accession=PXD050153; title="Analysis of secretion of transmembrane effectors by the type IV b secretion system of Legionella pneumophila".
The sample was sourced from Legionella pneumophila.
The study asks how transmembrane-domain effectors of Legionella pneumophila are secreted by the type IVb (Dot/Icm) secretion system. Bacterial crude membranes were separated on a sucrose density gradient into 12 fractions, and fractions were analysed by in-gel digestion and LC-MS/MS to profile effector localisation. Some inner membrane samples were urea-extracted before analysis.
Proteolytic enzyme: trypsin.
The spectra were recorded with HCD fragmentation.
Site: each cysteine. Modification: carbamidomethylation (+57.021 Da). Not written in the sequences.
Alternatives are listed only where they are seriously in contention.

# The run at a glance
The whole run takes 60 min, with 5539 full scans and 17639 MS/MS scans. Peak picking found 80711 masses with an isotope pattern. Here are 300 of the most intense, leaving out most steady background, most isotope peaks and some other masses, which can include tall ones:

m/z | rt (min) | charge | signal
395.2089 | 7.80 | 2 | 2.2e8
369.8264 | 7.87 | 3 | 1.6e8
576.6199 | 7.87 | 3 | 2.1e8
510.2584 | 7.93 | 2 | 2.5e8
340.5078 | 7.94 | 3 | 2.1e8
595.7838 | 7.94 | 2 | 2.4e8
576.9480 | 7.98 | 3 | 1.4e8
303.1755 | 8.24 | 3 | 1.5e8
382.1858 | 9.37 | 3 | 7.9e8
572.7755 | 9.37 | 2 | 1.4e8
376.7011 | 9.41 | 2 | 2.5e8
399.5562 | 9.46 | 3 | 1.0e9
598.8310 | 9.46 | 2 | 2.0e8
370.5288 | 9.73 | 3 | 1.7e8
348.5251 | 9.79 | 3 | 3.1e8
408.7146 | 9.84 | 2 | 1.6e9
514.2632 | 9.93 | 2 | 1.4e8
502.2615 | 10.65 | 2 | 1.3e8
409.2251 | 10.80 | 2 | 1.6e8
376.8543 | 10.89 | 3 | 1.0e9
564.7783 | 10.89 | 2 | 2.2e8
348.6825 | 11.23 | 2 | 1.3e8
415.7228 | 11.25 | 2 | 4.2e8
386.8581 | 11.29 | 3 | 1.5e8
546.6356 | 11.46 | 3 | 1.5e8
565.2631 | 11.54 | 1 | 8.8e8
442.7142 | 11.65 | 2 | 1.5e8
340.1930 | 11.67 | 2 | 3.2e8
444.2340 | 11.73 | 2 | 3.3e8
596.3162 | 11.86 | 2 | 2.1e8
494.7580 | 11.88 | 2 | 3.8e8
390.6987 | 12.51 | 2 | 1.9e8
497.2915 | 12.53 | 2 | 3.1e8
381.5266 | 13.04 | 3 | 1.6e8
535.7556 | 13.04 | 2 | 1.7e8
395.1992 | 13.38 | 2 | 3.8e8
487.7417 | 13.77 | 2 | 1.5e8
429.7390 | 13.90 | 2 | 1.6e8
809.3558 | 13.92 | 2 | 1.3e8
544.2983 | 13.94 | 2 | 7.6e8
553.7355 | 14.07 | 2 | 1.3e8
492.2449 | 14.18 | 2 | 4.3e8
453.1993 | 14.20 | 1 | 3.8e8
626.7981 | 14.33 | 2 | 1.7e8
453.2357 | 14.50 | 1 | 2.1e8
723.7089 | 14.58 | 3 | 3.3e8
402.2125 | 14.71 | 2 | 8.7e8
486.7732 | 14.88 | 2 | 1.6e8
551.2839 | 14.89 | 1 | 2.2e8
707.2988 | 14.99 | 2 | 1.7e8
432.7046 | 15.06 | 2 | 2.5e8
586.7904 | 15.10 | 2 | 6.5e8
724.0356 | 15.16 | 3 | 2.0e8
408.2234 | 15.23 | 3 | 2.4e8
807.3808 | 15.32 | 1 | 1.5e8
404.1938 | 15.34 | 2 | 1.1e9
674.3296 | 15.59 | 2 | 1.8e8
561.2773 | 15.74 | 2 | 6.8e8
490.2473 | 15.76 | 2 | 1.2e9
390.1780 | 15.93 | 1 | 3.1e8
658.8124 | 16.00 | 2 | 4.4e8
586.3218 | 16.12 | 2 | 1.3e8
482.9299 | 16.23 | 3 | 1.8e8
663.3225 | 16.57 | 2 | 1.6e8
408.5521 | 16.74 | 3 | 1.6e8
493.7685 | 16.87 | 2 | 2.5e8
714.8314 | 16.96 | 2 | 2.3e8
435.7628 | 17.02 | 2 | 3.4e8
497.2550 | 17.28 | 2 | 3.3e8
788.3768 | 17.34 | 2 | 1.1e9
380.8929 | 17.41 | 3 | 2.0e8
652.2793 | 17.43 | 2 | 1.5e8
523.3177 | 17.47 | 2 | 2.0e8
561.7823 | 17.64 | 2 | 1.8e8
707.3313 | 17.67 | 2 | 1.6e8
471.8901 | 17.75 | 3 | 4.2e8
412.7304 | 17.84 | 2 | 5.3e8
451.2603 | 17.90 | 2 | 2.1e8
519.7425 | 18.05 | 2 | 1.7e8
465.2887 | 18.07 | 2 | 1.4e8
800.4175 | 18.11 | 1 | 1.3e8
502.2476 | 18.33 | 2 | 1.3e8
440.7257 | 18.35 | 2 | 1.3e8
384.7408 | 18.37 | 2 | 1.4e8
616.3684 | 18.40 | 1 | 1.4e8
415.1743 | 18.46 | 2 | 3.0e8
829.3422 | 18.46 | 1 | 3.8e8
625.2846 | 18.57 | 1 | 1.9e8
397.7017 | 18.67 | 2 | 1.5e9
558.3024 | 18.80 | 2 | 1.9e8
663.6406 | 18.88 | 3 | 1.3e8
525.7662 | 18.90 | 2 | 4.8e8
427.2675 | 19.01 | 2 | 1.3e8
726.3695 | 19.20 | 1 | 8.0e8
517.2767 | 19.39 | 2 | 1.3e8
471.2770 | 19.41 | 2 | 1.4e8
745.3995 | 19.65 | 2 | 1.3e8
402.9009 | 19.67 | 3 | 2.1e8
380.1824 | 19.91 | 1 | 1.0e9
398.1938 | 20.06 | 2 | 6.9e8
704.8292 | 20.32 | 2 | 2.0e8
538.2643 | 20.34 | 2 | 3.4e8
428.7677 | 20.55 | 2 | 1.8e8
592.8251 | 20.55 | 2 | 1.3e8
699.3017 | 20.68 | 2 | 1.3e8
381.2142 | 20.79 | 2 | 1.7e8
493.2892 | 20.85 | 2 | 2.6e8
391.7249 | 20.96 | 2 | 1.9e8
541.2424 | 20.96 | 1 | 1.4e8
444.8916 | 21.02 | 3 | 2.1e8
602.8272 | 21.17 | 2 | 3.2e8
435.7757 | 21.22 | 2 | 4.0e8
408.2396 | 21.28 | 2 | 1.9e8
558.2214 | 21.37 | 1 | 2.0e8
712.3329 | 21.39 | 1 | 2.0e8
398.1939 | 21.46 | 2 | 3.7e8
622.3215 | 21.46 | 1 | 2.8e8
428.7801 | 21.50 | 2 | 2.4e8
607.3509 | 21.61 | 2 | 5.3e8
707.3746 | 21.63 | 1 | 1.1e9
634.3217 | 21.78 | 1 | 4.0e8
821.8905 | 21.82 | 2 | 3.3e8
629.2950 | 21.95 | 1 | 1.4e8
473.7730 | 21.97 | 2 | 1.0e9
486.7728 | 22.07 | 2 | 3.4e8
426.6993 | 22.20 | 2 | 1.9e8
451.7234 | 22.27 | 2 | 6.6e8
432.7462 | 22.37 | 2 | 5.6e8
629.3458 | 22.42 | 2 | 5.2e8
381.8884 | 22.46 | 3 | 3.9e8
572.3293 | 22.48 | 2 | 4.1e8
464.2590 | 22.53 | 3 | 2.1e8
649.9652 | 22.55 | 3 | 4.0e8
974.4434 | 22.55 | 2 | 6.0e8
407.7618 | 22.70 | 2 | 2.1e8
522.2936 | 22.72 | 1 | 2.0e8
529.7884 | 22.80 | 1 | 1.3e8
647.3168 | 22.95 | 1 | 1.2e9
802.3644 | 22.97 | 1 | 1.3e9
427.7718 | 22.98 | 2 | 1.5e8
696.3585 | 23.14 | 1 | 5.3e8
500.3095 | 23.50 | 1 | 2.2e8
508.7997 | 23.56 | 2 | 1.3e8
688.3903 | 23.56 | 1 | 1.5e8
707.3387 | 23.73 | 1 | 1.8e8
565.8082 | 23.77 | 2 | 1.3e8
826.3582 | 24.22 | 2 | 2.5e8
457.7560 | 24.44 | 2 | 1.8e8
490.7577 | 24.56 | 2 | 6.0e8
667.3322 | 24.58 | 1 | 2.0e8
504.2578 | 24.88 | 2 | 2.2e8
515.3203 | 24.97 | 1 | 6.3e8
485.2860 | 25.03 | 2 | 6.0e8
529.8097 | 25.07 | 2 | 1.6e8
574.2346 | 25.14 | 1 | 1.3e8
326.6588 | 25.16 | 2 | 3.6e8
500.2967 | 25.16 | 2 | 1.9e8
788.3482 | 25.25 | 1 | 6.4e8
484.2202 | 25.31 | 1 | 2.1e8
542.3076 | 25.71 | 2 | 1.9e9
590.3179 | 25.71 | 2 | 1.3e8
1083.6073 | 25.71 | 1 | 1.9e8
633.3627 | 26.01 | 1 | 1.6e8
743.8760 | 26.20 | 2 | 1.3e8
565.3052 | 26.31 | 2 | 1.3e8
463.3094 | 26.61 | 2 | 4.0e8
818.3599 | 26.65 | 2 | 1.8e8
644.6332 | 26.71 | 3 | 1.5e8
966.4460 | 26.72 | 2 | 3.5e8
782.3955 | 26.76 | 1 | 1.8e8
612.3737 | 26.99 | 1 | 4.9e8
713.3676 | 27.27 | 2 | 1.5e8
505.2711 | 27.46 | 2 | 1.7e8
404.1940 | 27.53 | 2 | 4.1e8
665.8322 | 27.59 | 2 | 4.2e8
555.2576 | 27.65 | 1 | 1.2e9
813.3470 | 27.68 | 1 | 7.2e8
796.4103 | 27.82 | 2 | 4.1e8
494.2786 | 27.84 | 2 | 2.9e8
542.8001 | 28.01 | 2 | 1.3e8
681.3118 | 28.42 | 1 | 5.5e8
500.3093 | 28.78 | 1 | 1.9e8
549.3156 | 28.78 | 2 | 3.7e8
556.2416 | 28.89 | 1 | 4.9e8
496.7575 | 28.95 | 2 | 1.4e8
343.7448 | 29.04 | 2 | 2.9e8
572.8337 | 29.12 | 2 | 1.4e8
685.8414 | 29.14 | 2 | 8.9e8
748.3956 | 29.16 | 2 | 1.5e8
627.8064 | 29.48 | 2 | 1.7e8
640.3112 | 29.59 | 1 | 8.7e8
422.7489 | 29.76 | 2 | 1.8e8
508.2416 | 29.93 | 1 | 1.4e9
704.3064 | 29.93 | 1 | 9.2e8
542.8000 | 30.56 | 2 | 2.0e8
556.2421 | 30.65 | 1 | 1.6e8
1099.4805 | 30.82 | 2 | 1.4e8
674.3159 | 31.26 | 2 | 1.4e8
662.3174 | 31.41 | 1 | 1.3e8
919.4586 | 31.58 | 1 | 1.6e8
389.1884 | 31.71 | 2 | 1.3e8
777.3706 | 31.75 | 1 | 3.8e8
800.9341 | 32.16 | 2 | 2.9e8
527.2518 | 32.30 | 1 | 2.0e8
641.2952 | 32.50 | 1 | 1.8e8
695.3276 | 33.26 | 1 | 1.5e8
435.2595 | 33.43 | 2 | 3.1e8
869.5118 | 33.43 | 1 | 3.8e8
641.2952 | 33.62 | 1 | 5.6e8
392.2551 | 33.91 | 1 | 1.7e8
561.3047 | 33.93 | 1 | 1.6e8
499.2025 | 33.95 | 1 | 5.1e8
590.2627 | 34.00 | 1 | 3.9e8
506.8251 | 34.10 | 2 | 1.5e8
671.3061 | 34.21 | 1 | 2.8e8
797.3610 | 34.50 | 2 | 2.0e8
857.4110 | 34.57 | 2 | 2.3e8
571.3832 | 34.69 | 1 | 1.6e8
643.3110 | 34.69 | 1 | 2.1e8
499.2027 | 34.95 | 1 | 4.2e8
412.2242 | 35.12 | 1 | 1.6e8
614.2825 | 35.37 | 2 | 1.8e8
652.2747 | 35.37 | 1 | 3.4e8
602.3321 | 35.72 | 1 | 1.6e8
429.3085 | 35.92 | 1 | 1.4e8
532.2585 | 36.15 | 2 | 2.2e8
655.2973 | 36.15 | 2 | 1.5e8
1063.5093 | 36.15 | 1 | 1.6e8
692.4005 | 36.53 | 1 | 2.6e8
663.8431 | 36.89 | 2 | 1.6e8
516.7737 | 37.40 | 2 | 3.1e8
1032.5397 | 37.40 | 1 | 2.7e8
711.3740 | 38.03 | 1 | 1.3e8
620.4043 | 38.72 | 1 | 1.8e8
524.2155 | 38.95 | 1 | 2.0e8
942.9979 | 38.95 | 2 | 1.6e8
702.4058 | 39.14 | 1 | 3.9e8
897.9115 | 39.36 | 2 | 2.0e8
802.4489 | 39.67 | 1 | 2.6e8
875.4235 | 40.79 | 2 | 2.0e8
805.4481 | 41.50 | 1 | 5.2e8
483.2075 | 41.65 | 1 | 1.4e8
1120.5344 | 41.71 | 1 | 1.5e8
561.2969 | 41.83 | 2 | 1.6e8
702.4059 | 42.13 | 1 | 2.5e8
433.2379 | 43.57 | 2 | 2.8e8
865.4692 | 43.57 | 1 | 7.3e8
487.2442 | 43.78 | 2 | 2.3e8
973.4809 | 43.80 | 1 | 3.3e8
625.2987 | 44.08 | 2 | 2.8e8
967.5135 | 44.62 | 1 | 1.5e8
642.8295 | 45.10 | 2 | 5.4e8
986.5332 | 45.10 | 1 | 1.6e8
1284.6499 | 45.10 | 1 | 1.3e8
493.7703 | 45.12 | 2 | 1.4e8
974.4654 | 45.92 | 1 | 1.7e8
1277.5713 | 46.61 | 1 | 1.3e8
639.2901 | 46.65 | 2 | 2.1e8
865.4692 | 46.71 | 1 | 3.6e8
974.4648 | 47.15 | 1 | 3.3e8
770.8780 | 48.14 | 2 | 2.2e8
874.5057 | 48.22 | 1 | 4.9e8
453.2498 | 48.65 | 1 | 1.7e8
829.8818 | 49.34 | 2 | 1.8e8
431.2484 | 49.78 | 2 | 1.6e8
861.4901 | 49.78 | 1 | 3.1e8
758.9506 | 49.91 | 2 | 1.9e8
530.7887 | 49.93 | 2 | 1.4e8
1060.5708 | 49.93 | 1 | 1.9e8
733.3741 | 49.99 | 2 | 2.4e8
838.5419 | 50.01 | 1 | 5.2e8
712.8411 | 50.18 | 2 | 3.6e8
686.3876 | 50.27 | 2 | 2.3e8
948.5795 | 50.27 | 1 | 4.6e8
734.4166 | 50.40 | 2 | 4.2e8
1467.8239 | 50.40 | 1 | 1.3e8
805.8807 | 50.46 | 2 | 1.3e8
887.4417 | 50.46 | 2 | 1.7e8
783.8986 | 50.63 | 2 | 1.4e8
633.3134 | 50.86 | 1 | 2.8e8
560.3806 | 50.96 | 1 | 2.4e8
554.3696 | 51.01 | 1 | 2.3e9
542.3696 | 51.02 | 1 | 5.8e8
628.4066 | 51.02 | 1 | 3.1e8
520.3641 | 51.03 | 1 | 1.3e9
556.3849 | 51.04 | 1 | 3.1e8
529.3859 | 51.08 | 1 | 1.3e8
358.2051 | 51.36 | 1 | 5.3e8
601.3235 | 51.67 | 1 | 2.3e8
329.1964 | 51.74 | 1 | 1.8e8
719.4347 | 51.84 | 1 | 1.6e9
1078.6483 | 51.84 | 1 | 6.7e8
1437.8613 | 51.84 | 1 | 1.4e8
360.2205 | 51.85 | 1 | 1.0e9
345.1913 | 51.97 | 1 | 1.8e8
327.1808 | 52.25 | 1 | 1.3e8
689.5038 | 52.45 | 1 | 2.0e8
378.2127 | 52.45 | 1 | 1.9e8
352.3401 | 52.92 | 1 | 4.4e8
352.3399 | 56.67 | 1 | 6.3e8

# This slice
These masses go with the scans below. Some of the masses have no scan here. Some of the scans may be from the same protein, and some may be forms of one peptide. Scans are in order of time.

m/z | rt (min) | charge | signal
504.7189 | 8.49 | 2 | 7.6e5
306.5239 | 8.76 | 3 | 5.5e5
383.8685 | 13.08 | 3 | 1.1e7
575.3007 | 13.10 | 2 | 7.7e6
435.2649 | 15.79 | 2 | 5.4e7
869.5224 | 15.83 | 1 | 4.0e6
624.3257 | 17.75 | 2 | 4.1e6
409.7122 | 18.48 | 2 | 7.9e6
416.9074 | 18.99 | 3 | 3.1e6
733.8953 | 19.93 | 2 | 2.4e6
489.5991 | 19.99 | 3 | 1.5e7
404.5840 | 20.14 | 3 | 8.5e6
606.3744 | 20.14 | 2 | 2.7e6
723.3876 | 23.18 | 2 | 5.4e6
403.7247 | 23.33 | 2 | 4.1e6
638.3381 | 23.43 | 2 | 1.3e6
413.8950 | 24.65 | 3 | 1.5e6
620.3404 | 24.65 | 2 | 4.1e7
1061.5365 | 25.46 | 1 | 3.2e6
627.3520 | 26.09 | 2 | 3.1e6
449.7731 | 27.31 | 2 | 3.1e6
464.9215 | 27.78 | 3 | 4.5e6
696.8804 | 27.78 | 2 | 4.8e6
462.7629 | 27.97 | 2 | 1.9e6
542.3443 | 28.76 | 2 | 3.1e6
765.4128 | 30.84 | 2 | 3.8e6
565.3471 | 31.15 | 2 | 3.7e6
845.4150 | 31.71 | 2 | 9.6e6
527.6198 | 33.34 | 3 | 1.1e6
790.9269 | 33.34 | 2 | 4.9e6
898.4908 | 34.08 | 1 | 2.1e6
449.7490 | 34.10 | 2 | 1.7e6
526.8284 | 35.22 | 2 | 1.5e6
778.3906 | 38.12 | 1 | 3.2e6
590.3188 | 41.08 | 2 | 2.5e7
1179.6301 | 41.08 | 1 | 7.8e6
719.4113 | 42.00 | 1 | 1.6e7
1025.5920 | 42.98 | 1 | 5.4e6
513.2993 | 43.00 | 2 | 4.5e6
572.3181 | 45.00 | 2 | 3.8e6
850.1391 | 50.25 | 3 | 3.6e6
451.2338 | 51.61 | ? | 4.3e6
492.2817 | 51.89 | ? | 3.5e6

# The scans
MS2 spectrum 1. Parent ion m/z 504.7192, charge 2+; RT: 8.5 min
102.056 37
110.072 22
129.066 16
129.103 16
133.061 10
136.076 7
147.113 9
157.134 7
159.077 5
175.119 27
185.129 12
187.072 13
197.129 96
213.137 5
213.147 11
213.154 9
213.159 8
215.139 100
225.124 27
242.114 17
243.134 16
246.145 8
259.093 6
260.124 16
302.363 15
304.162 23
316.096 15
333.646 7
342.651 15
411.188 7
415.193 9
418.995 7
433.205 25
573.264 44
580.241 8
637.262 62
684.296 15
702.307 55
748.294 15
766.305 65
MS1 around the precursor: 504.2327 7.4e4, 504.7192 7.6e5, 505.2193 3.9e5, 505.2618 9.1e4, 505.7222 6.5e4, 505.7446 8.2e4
Annotation: a1 102.056 | EG-CO internal 159.077 | y1 175.119 | EG internal 187.072 | a2 215.139 | b2-H2O 225.124 | b2 243.134 | EE internal 259.093 | y2 304.162 | b4-H2O 411.188 | y3-H2O 415.193 | y3 433.205 | y5-CH4SO 573.264 | y4 580.241 | y5 637.262 | y6-CH4SO 702.307 | y6-H2O 748.294 | y6 766.305
Candidate: EIEGM[Oxidation]EER
Certainty: 0.99

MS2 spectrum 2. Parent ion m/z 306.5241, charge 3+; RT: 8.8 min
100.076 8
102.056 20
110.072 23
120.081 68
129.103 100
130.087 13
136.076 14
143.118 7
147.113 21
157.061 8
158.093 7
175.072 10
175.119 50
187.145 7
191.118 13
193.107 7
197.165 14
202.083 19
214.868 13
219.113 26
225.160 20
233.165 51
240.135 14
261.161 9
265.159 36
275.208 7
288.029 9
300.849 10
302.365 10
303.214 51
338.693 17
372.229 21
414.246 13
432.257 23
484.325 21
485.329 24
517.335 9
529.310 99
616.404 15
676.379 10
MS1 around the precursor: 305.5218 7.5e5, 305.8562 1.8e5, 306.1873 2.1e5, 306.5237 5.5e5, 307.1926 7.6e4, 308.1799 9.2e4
Annotation: Imm-E 102.056 | Imm-F 120.081 | y1-NH3 158.093 | y1 175.119 | b2-NH3 225.160 | IF-CO internal 233.165 | IF internal 261.161 | y4(2+) 265.159 | parent-NH3(3+) 300.849 | y2 303.214 | y5(2+) 338.693 | b6(2+) 372.229 | y3-H2O 414.246 | y3 432.257 | y4 529.310 | y5 676.379
Candidate: KIFPEKR
Certainty: 0.99

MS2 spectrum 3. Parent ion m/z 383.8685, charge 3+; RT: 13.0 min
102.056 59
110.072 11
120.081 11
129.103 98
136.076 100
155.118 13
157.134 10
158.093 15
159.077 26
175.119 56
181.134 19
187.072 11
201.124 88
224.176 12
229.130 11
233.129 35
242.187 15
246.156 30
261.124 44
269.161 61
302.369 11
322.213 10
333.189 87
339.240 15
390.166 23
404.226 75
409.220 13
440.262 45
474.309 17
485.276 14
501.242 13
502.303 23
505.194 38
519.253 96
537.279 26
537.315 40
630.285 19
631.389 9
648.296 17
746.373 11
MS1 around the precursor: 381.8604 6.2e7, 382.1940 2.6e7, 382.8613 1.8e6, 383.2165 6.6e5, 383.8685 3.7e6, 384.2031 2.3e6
Annotation: Imm-E 102.056 | Imm-Y 136.076 | y1-NH3 158.093 | AS internal 159.077 | y1 175.119 | DA internal 187.072 | b2-H2O 224.176 | y2-NH3 229.130 | PY-CO internal 233.129 | b2 242.187 | y2 246.156 | PY internal 261.124 | b3-NH3 322.213 | y3 333.189 | b3 339.240 | PYE internal 390.166 | y4 404.226 | a4 474.309 | b4-NH3 485.276 | y5-H2O 501.242 | b4 502.303 | PYED internal 505.194 | y5 519.253 | y6-H2O 630.285 | y6 648.296 | b6 746.373
Candidate: KIPYEDASAR
Certainty: 0.99

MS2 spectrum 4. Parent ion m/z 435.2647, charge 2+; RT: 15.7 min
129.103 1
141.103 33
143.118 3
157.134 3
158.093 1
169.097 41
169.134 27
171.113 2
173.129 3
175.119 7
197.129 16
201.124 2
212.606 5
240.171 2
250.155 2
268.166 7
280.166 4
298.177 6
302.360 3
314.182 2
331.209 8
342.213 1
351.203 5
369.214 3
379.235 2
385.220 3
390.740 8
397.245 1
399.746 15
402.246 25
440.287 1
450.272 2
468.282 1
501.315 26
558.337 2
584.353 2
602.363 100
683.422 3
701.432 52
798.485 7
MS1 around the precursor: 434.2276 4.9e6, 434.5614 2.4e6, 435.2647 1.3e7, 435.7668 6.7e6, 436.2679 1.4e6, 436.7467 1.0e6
Annotation: a2 141.103 | VA-CO internal 143.118 | y1-NH3 158.093 | b2 169.097 | PV-CO internal 169.134 | VA internal 171.113 | VT-CO internal 173.129 | y1 175.119 | PV internal 197.129 | VT internal 201.124 | a3 240.171 | b3-H2O 250.155 | b3 268.166 | PVT-H2O internal 280.166 | PVT internal 298.177 | y3-NH3 314.182 | y3 331.209 | y7-H2O(2+) 342.213 | b4-H2O 351.203 | b4 369.214 | y4-NH3 385.220 | y8-H2O(2+) 390.740 | PVTV internal 397.245 | y8(2+) 399.746 | y4 402.246 | a5 440.287 | b5-H2O 450.272 | b5 468.282 | y5 501.315 | y6-H2O 584.353 | y6 602.363 | y7-H2O 683.422 | y7 701.432 | y8 798.485
Candidate: APVTVAGVR
Certainty: 0.99

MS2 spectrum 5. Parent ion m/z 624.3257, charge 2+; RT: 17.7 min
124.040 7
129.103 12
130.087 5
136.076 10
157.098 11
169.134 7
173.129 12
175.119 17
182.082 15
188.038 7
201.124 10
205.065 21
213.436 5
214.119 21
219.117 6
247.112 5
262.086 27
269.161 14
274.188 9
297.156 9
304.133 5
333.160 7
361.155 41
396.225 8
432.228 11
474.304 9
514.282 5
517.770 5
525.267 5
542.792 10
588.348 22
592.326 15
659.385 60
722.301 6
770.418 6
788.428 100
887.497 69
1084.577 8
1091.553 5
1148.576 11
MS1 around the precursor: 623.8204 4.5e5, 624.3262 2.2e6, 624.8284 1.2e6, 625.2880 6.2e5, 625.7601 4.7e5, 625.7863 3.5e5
Annotation: a2 129.103 | b2 157.098 | SI-CO internal 173.129 | y1 175.119 | SI internal 201.124 | GM[Oxidation] internal 205.065 | b3 214.119 | M[Oxidation]V-CO internal 219.117 | M[Oxidation]V internal 247.112 | GGM[Oxidation] internal 262.086 | y2 274.188 | b4-CH4SO 297.156 | GM[Oxidation]V internal 304.133 | a4 333.160 | b4 361.155 | b5-CH4SO 396.225 | y4 474.304 | y9(2+) 517.770 | b6-CH4SO 525.267 | y5 588.348 | parent-CH4SO(2+) 592.326 | y6 659.385 | y7-H2O 770.418 | y7 788.428 | y8 887.497 | y11-CH4SO 1084.577 | y10 1091.553 | y11 1148.576
Candidate: VGGM[Oxidation]VEANSIVR
Certainty: 0.99

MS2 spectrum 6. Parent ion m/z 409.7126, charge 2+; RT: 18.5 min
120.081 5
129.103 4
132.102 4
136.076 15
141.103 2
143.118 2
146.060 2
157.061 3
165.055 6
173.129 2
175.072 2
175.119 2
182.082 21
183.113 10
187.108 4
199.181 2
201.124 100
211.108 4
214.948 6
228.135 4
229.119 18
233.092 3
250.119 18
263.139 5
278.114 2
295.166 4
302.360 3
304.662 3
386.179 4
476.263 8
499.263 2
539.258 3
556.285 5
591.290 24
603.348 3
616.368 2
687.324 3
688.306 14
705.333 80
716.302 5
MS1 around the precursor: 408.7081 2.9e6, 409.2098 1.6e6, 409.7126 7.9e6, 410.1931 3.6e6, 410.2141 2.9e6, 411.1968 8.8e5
Annotation: Imm-F 120.081 | b2-NH3 211.108 | b2 228.135 | y2 263.139 | NDR internal 386.179 | y4 476.263 | b4 499.263 | b5-NH3 539.258 | b5 556.285 | y5 591.290 | y6-H2O 687.324 | y6-NH3 688.306 | y6 705.333
Candidate: INDRGPF
Certainty: 0.99

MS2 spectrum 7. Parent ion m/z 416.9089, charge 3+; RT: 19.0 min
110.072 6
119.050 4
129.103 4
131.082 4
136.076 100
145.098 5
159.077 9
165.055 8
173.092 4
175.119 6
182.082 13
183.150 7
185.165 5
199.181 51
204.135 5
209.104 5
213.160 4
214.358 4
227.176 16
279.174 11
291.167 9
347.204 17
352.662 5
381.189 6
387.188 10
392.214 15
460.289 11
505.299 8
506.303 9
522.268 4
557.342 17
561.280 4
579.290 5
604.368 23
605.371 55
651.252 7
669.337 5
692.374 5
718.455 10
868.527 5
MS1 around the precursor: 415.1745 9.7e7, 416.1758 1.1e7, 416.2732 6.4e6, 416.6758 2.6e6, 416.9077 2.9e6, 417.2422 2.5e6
Annotation: Imm-H 110.072 | a2 145.098 | b2 173.092 | y1 175.119 | y5(2+) 279.174 | y3 347.204 | b4 381.189 | y4 460.289 | y5 557.342 | b6-H2O 561.280 | b6 579.290 | b7 692.374 | y8 868.527
Candidate: TAAHPTLPIATR
Certainty: 0.99

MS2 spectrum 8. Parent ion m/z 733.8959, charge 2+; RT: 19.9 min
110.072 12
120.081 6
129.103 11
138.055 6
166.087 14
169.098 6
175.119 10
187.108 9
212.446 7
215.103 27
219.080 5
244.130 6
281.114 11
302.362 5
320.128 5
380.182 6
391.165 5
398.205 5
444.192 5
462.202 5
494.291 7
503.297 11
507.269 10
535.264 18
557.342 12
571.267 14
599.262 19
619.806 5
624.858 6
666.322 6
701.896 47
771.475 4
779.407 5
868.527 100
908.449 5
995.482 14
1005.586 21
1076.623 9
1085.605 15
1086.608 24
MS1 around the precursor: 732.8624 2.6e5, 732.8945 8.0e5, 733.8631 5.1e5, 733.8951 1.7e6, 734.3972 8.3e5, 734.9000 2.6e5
Compared with scan 7, the neutral mass is about 218.07 Da heavier. The peaks in common include scan 7's y1, y5 and y8. Shifted by that mass: scan 7's b2 to 391.165 (b4 here), b4 to 599.262 (b6 here).
Annotation: Imm-H 110.072 | y1 175.119 | b2 219.080 | TAA internal 244.130 | b3 320.128 | b4 391.165 | b5-CH4SO 398.205 | b5-H2O 444.192 | b5 462.202 | y9-H2O(2+) 494.291 | y9(2+) 503.297 | b6-CH4SO 535.264 | y5 557.342 | a6 571.267 | b6 599.262 | y12(2+) 624.858 | parent-CH4SO(2+) 701.896 | y7 771.475 | y8 868.527 | y9 1005.586 | y10 1076.623
Candidate: AM[Oxidation]TAAHPTLPIATR
Certainty: 0.99

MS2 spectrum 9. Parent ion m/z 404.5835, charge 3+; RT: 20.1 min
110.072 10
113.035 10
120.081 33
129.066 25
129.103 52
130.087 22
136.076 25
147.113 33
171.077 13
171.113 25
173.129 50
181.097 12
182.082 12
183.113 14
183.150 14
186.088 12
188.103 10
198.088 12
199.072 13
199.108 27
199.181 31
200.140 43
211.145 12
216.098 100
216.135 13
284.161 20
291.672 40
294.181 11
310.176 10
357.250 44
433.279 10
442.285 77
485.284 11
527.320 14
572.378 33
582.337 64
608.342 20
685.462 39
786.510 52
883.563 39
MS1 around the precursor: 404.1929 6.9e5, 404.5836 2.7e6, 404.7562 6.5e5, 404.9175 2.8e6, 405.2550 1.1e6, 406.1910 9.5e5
Annotation: y1-H2O 129.103 | y1-NH3 130.087 | y1 147.113 | PT-CO internal 171.113 | PT-H2O internal 181.097 | IP-CO internal 183.150 | a2 188.103 | b2-H2O 198.088 | b2-NH3 199.072 | PT internal 199.108 | IP internal 211.145 | b2 216.098 | SK internal 216.135 | y3 357.250 | y8-H2O(2+) 433.279 | y8(2+) 442.285 | PTLSK internal 527.320 | y5 572.378 | y6 685.462 | y7 786.510 | y8 883.563
Candidate: TNIPTLSKPIK
Certainty: 0.99

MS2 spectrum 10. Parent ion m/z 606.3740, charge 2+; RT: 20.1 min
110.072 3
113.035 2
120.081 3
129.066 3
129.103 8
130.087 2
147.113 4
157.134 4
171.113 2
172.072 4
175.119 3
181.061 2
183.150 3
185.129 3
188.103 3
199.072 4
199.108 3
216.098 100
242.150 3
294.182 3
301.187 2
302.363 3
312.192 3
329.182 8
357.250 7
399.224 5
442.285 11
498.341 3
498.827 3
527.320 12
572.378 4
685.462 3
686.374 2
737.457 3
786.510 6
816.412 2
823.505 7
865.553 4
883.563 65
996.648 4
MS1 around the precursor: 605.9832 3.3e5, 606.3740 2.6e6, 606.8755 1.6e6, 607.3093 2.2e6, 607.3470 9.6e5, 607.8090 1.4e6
Same neutral mass as scan 9, at another charge and at about the same time. Shared peaks include scan 9's b2, y1, y3, y5, y6, y7, y8 and y8(2+).
Annotation: y1-H2O 129.103 | y1-NH3 130.087 | y1 147.113 | PT-CO internal 171.113 | a2 188.103 | b2-NH3 199.072 | PT internal 199.108 | b2 216.098 | IPT-H2O internal 294.182 | a3 301.187 | IPT internal 312.192 | b3 329.182 | y3 357.250 | PTLS internal 399.224 | y8(2+) 442.285 | y9(2+) 498.827 | PTLSK internal 527.320 | y5 572.378 | y6 685.462 | y7 786.510 | y8-H2O 865.553 | y8 883.563 | y9 996.648
Candidate: TNIPTLSKPIK
Certainty: 0.99

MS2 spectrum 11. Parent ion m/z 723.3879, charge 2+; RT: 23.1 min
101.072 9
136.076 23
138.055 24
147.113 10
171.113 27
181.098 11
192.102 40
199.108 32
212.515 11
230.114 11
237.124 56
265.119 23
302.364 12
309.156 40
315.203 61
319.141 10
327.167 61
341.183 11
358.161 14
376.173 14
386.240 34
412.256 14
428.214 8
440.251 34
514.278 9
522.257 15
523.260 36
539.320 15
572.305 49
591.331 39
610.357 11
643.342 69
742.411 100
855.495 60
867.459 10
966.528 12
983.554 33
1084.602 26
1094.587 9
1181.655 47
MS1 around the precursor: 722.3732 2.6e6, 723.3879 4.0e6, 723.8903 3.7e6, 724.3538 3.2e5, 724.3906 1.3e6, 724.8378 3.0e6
Annotation: Imm-Q 101.072 | Imm-Y 136.076 | y1 147.113 | VA internal 171.113 | TP-H2O internal 181.098 | TP internal 199.108 | TQ internal 230.114 | a2 237.124 | b2 265.119 | PTQ-H2O internal 309.156 | y3 315.203 | PTQ internal 327.167 | y4 386.240 | QIVA internal 412.256 | TPTQ internal 428.214 | PTQI internal 440.251 | PTQIV internal 539.320 | y6 572.305 | y12(2+) 591.331 | PTQIVA internal 610.357 | y7 643.342 | y8 742.411 | y9 855.495 | y10-NH3 966.528 | y10 983.554 | y11 1084.602 | y12 1181.655
Candidate: YTPTQIVAGEAPAK
Certainty: 0.99

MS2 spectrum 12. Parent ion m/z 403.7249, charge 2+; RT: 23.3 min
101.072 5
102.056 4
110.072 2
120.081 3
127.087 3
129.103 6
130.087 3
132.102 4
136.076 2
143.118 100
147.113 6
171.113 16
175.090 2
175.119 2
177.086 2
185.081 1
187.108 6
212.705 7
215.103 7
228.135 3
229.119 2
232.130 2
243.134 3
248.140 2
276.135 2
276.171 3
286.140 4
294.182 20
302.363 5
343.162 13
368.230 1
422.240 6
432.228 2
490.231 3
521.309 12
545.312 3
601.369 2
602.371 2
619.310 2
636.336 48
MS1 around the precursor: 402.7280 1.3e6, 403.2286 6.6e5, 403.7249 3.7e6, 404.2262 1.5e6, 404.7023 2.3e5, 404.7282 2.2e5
Annotation: Imm-Q 101.072 | Imm-F 120.081 | y1-H2O 129.103 | y1-NH3 130.087 | a2 143.118 | y1 147.113 | b2 171.113 | DV-CO internal 187.108 | DV internal 215.103 | VQ internal 228.135 | LD internal 229.119 | QF-CO internal 248.140 | QF internal 276.135 | y2-H2O 276.171 | b3 286.140 | y2 294.182 | DVQ internal 343.162 | y3 422.240 | DVQF internal 490.231 | y4 521.309 | y5-NH3 619.310 | y5 636.336
Candidate: GLDVQFK
Certainty: 0.99

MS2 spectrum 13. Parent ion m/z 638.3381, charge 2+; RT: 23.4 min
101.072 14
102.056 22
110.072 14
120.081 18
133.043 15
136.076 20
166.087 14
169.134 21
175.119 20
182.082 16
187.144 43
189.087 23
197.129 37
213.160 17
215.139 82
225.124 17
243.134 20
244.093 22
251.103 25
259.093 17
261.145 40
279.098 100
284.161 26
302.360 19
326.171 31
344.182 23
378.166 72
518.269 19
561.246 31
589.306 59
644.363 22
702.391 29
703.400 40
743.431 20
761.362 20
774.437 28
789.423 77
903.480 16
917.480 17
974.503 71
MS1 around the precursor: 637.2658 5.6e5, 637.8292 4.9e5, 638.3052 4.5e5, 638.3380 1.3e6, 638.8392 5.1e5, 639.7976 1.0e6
Annotation: Imm-Q 101.072 | y1 175.119 | b2 189.087 | b3-H2O 284.161 | y5 518.269 | y6 589.306 | y7 702.391 | y8 789.423 | y9 917.480 | y10 974.503
Candidate: TSLGQSIANATGR
Certainty: 0.99

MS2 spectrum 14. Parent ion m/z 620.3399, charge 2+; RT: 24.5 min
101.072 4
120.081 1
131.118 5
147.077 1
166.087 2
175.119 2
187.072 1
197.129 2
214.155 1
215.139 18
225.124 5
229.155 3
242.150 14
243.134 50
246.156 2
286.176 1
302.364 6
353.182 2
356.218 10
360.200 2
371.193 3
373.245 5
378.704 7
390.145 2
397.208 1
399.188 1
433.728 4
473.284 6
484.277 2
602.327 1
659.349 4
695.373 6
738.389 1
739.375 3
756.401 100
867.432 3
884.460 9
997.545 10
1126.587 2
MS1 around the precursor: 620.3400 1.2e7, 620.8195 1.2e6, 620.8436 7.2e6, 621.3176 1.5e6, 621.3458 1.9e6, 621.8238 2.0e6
Annotation: Imm-Q 101.072 | y1 175.119 | GE internal 187.072 | LQ-CO internal 214.155 | a2 215.139 | b2-H2O 225.124 | LQ internal 242.150 | b2 243.134 | y2 246.156 | ELQ-H2O internal 353.182 | b3 356.218 | y3 360.200 | ELQ internal 371.193 | y7(2+) 378.704 | PGEL internal 397.208 | y8-H2O(2+) 433.728 | y4 473.284 | b4 484.277 | y5 602.327 | y6 659.349 | y7-H2O 738.389 | y7-NH3 739.375 | y7 756.401 | y8-NH3 867.432 | y8 884.460 | y9 997.545 | y10 1126.587
Candidate: IELQPGELNAR
Certainty: 0.99

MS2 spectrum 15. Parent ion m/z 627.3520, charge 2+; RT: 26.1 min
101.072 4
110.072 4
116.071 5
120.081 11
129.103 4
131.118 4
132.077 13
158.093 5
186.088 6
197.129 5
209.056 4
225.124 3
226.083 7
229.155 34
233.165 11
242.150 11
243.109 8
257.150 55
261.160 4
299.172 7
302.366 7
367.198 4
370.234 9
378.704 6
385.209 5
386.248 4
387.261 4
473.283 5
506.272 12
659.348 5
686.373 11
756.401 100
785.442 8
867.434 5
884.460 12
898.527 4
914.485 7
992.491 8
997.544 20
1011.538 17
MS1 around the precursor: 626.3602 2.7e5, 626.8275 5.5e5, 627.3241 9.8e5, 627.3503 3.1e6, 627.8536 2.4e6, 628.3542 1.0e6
Against scan 14, the neutral mass is about 14.02 Da heavier. The peaks in common include scan 14's y4, y6, y7, y7(2+), y8 and y9. Shifted by that mass: scan 14's b3 to 370.234.
Annotation: Imm-Q 101.072 | y1-NH3 158.093 | NA internal 186.088 | a2 229.155 | LQ internal 242.150 | b2 257.150 | LNA internal 299.172 | E[Methyl]LQ-H2O internal 367.198 | b3 370.234 | y7(2+) 378.704 | E[Methyl]LQ internal 385.209 | y4 473.283 | y6 659.348 | y7 756.401 | y8-NH3 867.434 | y8 884.460 | y9 997.544
Candidate: IE[Methyl]LQPGELNAR
Certainty: 0.90

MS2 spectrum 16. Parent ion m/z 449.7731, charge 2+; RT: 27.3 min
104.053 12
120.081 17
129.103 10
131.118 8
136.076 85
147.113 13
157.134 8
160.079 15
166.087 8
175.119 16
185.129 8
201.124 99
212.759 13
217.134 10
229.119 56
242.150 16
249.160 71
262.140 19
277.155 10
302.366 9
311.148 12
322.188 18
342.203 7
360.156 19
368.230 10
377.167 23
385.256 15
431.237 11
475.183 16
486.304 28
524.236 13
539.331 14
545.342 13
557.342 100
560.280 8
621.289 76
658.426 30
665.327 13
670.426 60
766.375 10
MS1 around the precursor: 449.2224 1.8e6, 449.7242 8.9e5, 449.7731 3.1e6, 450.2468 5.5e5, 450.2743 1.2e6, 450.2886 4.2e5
Annotation: IA-CO internal 157.134 | y1 175.119 | IA internal 185.129 | a2 201.124 | b2 229.119 | b3 342.203 | y3-NH3 368.230 | y3 385.256 | y4 486.304 | y5-H2O 539.331 | y5 557.342 | y6 670.426
Candidate: DLIATPIR
Certainty: 0.98

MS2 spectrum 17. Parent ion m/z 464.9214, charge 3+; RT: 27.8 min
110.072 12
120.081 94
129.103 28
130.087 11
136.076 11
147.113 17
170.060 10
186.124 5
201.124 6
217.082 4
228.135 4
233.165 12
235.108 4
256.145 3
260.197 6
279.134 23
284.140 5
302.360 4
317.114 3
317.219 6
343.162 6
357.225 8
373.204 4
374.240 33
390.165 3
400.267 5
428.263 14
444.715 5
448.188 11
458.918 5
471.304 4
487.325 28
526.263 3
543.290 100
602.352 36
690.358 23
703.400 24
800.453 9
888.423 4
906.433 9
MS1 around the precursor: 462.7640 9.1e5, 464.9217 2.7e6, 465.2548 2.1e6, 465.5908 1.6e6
Annotation: Imm-F 120.081 | y1-H2O 129.103 | y1-NH3 130.087 | y1 147.113 | VT internal 201.124 | TD internal 217.082 | IGG internal 228.135 | y2 260.197 | y3 317.219 | DIGG internal 343.162 | b3 357.225 | y4 374.240 | a4 400.267 | b4 428.263 | b8-H2O(2+) 444.715 | parent-H2O(3+) 458.918 | y5 487.325 | b5-NH3 526.263 | b5 543.290 | y6 602.352 | b6 690.358 | y7 703.400 | b8-H2O 888.423 | b8 906.433
Candidate: RVTADFTDIGGLK
Certainty: 0.99

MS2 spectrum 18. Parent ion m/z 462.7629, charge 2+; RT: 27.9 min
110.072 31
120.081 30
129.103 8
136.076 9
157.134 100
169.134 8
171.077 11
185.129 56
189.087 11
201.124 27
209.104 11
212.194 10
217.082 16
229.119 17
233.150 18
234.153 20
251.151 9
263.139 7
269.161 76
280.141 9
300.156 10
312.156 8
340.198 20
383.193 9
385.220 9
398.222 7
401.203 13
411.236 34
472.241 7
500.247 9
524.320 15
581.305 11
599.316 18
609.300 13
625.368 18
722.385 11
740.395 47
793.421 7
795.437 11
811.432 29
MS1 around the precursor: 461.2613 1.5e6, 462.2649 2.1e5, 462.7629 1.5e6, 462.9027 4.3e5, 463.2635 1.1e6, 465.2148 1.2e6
Annotation: Imm-H 110.072 | a2 157.134 | b2 185.129 | DT-CO internal 189.087 | AH internal 209.104 | DT internal 217.082 | y2-H2O 251.151 | y2 269.161 | AAH internal 280.141 | b3 300.156 | y3 340.198 | b4-H2O 383.193 | b4 401.203 | y4 411.236 | y5 524.320 | y6 625.368 | y7-H2O 722.385 | y7 740.395 | b8 793.421 | y8 811.432
Candidate: LADTIAAHL
Certainty: 0.99

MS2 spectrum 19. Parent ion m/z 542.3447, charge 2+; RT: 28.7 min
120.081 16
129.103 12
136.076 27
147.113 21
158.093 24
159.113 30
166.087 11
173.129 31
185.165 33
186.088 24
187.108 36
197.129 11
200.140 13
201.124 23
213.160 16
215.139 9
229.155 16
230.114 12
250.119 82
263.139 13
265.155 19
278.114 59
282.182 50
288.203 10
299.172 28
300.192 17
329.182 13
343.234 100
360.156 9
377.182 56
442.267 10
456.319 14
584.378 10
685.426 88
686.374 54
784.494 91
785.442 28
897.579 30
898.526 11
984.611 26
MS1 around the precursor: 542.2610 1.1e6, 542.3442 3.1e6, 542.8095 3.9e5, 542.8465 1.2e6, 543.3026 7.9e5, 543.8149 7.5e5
Annotation: y1-H2O 129.103 | y1 147.113 | a2 159.113 | SI-CO internal 173.129 | IV-CO internal 185.165 | b2 187.108 | PV internal 197.129 | SI internal 201.124 | IV internal 213.160 | y2-NH3 229.155 | TQ internal 230.114 | b3-H2O 282.182 | b3 300.192 | VTQ internal 329.182 | y3 343.234 | IVTQ internal 442.267 | y4 456.319 | y5 584.378 | y6 685.426 | y7 784.494 | y8 897.579 | y9 984.611
Candidate: VSIVTQIPVK
Certainty: 0.99

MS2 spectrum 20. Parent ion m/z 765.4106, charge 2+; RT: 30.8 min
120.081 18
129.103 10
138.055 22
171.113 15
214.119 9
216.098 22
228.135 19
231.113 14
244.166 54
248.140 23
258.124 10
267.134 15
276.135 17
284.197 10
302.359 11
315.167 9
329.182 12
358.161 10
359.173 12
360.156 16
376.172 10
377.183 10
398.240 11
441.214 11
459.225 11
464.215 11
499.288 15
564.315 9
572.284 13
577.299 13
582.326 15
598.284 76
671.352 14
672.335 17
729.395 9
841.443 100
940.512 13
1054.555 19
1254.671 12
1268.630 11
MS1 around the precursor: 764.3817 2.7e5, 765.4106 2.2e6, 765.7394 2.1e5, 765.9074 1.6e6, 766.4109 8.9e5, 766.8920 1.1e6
Annotation: Imm-F 120.081 | y1-H2O 129.103 | VN internal 214.119 | y2 244.166 | a2 248.140 | b2-H2O 258.124 | b2 276.135 | TVN internal 315.167 | QLS internal 329.182 | b3-H2O 359.173 | b3-NH3 360.156 | b3 377.183 | b4-NH3 459.225 | b5-H2O 572.284 | PGQLSD internal 598.284 | b6-H2O 671.352 | b6-NH3 672.335 | y8 841.443 | y9 940.512 | y10 1054.555 | y12 1254.671 | b12-H2O 1268.630
Candidate: QFTVNVPGQLSDPK
Certainty: 0.90

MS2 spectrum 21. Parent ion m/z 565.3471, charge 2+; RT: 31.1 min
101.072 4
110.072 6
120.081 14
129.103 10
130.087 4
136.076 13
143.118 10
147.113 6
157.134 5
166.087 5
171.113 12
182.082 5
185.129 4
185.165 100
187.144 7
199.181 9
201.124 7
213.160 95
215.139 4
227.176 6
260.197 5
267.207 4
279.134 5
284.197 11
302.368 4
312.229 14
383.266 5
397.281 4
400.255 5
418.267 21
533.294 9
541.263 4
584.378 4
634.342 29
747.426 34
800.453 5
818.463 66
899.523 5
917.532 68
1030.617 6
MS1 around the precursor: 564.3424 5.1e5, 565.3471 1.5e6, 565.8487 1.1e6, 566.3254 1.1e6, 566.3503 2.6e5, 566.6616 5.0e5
Annotation: y1-H2O 129.103 | y1-NH3 130.087 | VA-CO internal 143.118 | y1 147.113 | AL-CO internal 157.134 | VA internal 171.113 | AL internal 185.129 | a2 185.165 | LT-CO internal 187.144 | b2 213.160 | LT internal 215.139 | y2 260.197 | LVA internal 284.197 | b3 312.229 | b4 383.266 | LVAL internal 397.281 | y4-H2O 400.255 | y4 418.267 | y5 533.294 | y6 634.342 | y7 747.426 | y8-H2O 800.453 | y8 818.463 | y9-H2O 899.523 | y9 917.532 | y10 1030.617
Candidate: VLVALTDGTLK
Certainty: 0.99

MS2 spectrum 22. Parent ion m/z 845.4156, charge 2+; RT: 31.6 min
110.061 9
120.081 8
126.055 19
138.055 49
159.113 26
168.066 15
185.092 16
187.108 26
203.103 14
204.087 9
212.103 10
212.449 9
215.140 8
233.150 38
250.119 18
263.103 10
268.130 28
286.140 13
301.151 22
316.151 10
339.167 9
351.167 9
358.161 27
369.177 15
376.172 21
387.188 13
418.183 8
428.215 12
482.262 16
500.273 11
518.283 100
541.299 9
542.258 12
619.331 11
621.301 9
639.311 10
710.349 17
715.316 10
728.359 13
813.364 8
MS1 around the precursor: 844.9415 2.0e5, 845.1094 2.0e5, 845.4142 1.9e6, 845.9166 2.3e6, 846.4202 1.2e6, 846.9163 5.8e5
Annotation: nothing assigned
Candidate: not identified

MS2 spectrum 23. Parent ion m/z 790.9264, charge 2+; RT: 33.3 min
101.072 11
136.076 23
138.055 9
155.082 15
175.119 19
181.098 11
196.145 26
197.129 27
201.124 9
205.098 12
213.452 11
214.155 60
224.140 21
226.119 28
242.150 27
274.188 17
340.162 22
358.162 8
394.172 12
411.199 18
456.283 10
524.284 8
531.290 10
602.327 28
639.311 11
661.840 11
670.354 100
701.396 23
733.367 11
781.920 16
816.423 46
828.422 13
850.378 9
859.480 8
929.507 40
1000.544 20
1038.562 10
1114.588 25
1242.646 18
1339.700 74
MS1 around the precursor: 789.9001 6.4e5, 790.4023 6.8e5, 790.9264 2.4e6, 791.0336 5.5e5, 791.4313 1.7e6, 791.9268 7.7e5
Annotation: a1 101.072 | PG internal 155.082 | y1 175.119 | a2 214.155 | b2-H2O 224.140 | PGA internal 226.119 | b2 242.150 | y2 274.188 | PGAN internal 340.162 | PGANA internal 411.199 | PGANAL internal 524.284 | y4 531.290 | y5 602.327 | y13-NH3(2+) 661.840 | y13(2+) 670.354 | y6 701.396 | parent-H2O(2+) 781.920 | y7 816.423 | y8 929.507 | y9 1000.544 | y10 1114.588 | y12 1242.646 | y13 1339.700
Candidate: QLPGANALDVAQEVR
Certainty: 0.99

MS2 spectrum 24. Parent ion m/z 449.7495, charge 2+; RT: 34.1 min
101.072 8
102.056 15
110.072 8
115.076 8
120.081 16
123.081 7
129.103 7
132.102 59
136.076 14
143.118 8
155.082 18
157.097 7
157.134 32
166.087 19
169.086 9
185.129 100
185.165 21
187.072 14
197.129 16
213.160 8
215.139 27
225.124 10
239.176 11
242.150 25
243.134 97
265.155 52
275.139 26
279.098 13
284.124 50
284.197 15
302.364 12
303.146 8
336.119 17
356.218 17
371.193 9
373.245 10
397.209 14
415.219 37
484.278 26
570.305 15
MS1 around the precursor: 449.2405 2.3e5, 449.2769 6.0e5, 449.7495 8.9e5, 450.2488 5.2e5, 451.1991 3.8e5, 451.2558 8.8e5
Relative to scan 14, this peptide measures about 341.18 Da lighter. Shared peaks include that scan's b2, b3 and b4. Shifted by that mass: that scan's y4 to 132.102 (y1 here), y7 to 415.219 (y4 here).
Annotation: Imm-Q 101.072 | Imm-E 102.056 | y1 132.102 | a2 215.139 | b2-H2O 225.124 | b2 243.134 | PGE internal 284.124 | b3 356.218 | ELQ internal 371.193 | y4-H2O 397.209 | y4 415.219 | b4 484.278
Candidate: IELQPGEL
Certainty: 0.95

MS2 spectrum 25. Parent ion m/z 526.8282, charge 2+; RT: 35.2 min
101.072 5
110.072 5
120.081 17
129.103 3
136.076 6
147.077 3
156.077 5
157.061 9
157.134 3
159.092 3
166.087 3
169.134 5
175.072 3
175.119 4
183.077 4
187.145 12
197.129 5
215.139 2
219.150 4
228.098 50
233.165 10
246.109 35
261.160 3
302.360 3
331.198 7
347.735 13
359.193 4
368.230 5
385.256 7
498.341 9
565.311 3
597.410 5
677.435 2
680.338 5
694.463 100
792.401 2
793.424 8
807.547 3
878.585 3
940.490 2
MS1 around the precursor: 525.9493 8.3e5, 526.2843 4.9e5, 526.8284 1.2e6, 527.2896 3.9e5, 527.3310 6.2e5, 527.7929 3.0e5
Annotation: a2 147.077 | b2-H2O 157.061 | PV-CO internal 169.134 | b2 175.072 | y1 175.119 | PV internal 197.129 | b3-H2O 228.098 | b3 246.109 | a4 331.198 | y6(2+) 347.735 | b4 359.193 | y3-NH3 368.230 | y3 385.256 | y4 498.341 | y5 597.410 | y6-NH3 677.435 | y6 694.463 | y7 807.547 | y8 878.585
Candidate: SSALPVLPLR
Certainty: 0.99

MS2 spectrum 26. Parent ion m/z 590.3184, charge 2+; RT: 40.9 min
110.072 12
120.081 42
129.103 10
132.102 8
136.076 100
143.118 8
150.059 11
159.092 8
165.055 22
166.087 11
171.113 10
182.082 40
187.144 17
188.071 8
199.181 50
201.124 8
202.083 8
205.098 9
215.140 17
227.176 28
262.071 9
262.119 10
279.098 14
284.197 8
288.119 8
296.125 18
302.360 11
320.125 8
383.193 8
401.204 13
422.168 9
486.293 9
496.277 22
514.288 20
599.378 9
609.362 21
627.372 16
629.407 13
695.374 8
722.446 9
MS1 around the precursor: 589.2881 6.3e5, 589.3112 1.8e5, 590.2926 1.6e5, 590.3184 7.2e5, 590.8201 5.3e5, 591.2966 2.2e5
Annotation: Imm-Y 136.076 | GL-CO internal 143.118 | GL internal 171.113 | y1 182.082 | LT-CO internal 187.144 | a2 199.181 | SN internal 202.083 | LT internal 215.140 | b2 227.176 | y2-NH3 279.098 | GLL internal 284.197 | TEG internal 288.119 | y2 296.125 | LTEG internal 401.204 | y4-H2O 422.168 | a5 486.293 | b5-H2O 496.277 | b5 514.288 | a6 599.378 | b6-H2O 609.362 | b6 627.372 | b7-H2O 722.446
Candidate: ILTEGLLGSNY
Certainty: 0.99

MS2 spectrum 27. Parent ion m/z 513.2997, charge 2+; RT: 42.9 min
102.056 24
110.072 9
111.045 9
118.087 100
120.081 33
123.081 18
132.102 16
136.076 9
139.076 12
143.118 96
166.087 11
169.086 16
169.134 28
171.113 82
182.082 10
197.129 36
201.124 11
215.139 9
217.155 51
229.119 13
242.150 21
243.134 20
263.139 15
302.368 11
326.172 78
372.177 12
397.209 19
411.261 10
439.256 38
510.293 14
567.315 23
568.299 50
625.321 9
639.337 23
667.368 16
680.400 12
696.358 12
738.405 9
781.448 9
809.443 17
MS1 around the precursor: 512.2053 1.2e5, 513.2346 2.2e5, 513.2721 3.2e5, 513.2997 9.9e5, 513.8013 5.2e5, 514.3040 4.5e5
Annotation: Imm-E 102.056 | y1 118.087 | a2 143.118 | b2 171.113 | y2 217.155 | b3 242.150 | PVE internal 326.172 | EIE internal 372.177 | APVE internal 397.209 | PVEI internal 439.256 | b6 567.315 | PVEIE internal 568.299 | PVEIEV internal 667.368 | b7 680.400 | a8 781.448 | b8 809.443
Candidate: GIAPVEIEVV
Certainty: 0.90

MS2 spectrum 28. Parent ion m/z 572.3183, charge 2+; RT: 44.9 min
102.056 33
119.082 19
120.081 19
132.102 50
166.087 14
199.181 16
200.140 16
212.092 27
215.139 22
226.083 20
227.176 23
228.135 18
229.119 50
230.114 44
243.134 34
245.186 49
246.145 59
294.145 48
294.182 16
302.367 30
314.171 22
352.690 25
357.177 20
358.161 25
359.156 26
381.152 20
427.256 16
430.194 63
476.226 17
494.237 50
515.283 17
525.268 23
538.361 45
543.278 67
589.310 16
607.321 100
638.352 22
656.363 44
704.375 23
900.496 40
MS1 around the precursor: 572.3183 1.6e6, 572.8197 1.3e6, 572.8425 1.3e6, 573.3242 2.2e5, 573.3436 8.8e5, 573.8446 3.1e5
Annotation: Imm-E 102.056 | y1 132.102 | y2-H2O 228.135 | y2-NH3 229.119 | b2 230.114 | y2 246.145 | EAI internal 314.171 | y3-H2O 357.177 | y3-NH3 358.161 | b3 359.156 | EAII internal 427.256 | b4 430.194 | a5 515.283 | b5-H2O 525.268 | b5 543.278 | b6-H2O 638.352 | b6 656.363
Candidate: TQEAIILENL
Certainty: 0.99

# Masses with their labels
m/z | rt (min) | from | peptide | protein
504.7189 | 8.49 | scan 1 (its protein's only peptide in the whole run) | EIEGM[Oxidation]EER | dnaA (rests on one peptide)
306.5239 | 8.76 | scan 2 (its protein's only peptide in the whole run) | KIFPEKR | ccmF (rests on one peptide)
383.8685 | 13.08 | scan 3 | KIPYEDASAR | Toluene tolerance protein Ttg2C (Q5ZX89)
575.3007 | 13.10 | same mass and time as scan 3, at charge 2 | KIPYEDASAR | Toluene tolerance protein Ttg2C (Q5ZX89)
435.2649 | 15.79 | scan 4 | APVTVAGVR | Toluene tolerance protein Ttg2C (Q5ZX89)
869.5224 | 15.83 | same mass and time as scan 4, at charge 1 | APVTVAGVR | Toluene tolerance protein Ttg2C (Q5ZX89)
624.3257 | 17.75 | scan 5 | VGGM[Oxidation]VEANSIVR | ccmE
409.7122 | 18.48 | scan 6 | INDRGPF | Endolytic peptidoglycan transglycosylase RlpA (A0A128X648)
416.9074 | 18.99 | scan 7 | TAAHPTLPIATR | Endolytic peptidoglycan transglycosylase RlpA (A0A128X648)
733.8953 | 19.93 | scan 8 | AM[Oxidation]TAAHPTLPIATR | Endolytic peptidoglycan transglycosylase RlpA (A0A128X648)
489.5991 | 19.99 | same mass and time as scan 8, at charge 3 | AM[Oxidation]TAAHPTLPIATR | Endolytic peptidoglycan transglycosylase RlpA (A0A128X648)
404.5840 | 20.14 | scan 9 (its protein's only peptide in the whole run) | TNIPTLSKPIK | Amino acid permease (A0A2S6F231) (rests on one peptide)
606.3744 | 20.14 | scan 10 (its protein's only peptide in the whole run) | TNIPTLSKPIK | Amino acid permease (A0A2S6F231) (rests on one peptide)
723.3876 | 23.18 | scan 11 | YTPTQIVAGEAPAK | ccmE
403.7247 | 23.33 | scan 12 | GLDVQFK | ccmE
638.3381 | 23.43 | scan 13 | TSLGQSIANATGR | lon
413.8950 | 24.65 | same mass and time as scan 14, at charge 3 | IELQPGELNAR | Toluene tolerance protein Ttg2C (Q5ZX89)
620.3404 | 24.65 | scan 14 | IELQPGELNAR | Toluene tolerance protein Ttg2C (Q5ZX89)
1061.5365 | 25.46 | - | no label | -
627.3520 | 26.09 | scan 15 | IE[Methyl]LQPGELNAR | Toluene tolerance protein Ttg2C (Q5ZX89)
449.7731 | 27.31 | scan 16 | DLIATPIR | EAL domain-containing protein (A0AAN5PEL2)
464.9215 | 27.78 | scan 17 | RVTADFTDIGGLK | Toluene tolerance protein Ttg2C (Q5ZX89)
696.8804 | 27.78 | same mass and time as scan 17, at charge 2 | RVTADFTDIGGLK | Toluene tolerance protein Ttg2C (Q5ZX89)
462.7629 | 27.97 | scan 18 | LADTIAAHL | lon
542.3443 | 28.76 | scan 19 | VSIVTQIPVK | lon
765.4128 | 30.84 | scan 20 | QFTVNVPGQLSDPK | Efflux pump membrane transporter (A0AAN5PCV6)
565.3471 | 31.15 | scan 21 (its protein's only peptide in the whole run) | VLVALTDGTLK | Cupin domain-containing protein (A0AAN2RTH5) (rests on one peptide)
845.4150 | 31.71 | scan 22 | no label | -
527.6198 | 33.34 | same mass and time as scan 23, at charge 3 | QLPGANALDVAQEVR | Efflux pump membrane transporter (A0AAN5PCV6)
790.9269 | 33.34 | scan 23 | QLPGANALDVAQEVR | Efflux pump membrane transporter (A0AAN5PCV6)
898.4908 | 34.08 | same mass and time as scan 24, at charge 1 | IELQPGEL | Toluene tolerance protein Ttg2C (Q5ZX89)
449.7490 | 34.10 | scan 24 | IELQPGEL | Toluene tolerance protein Ttg2C (Q5ZX89)
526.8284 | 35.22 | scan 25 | SSALPVLPLR | lon
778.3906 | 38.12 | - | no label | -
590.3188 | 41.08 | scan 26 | ILTEGLLGSNY | Toluene tolerance protein Ttg2C (Q5ZX89)
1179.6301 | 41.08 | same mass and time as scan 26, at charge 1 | ILTEGLLGSNY | Toluene tolerance protein Ttg2C (Q5ZX89)
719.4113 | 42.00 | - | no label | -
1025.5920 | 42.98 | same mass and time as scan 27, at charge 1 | GIAPVEIEVV | Endolytic peptidoglycan transglycosylase RlpA (A0A128X648)
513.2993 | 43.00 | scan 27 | GIAPVEIEVV | Endolytic peptidoglycan transglycosylase RlpA (A0A128X648)
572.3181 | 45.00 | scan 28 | TQEAIILENL | Toluene tolerance protein Ttg2C (Q5ZX89)
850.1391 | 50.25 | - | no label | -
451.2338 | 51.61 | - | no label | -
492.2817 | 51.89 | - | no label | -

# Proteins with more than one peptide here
- Scans 3, 4, 14, 15, 17, 24, 26 and 28: 7 peptides of Toluene tolerance protein Ttg2C (lpg0843, Q5ZX89). These scans cover residues 42-54, 57-65, 72-82, 92-112 and 139-148 of its 158 residues.
- Scans 5, 11 and 12: 3 peptides of Cytochrome c-type biogenesis protein CcmE (ccmE, Q8RPN9). These scans cover residues 38-51, 56-67 and 71-77 of its 143 residues.
- Scans 6, 7, 8 and 27: 4 peptides of Endolytic peptidoglycan transglycosylase RlpA (rlpA_2, A0A128X648). These scans cover residues 96-109, 125-131 and 151-160 of its 160 residues.
- Scans 13, 18, 19 and 25: 4 peptides of Lon protease (lon, A0A128JGR0). These scans cover residues 15-24, 174-182, 372-384 and 701-710 of its 816 residues.
- Scans 20 and 23: 2 peptides of Efflux pump membrane transporter (JBJ86_00030, A0AAN5PCV6). These scans cover residues 233-246 and 306-320 of its 1050 residues.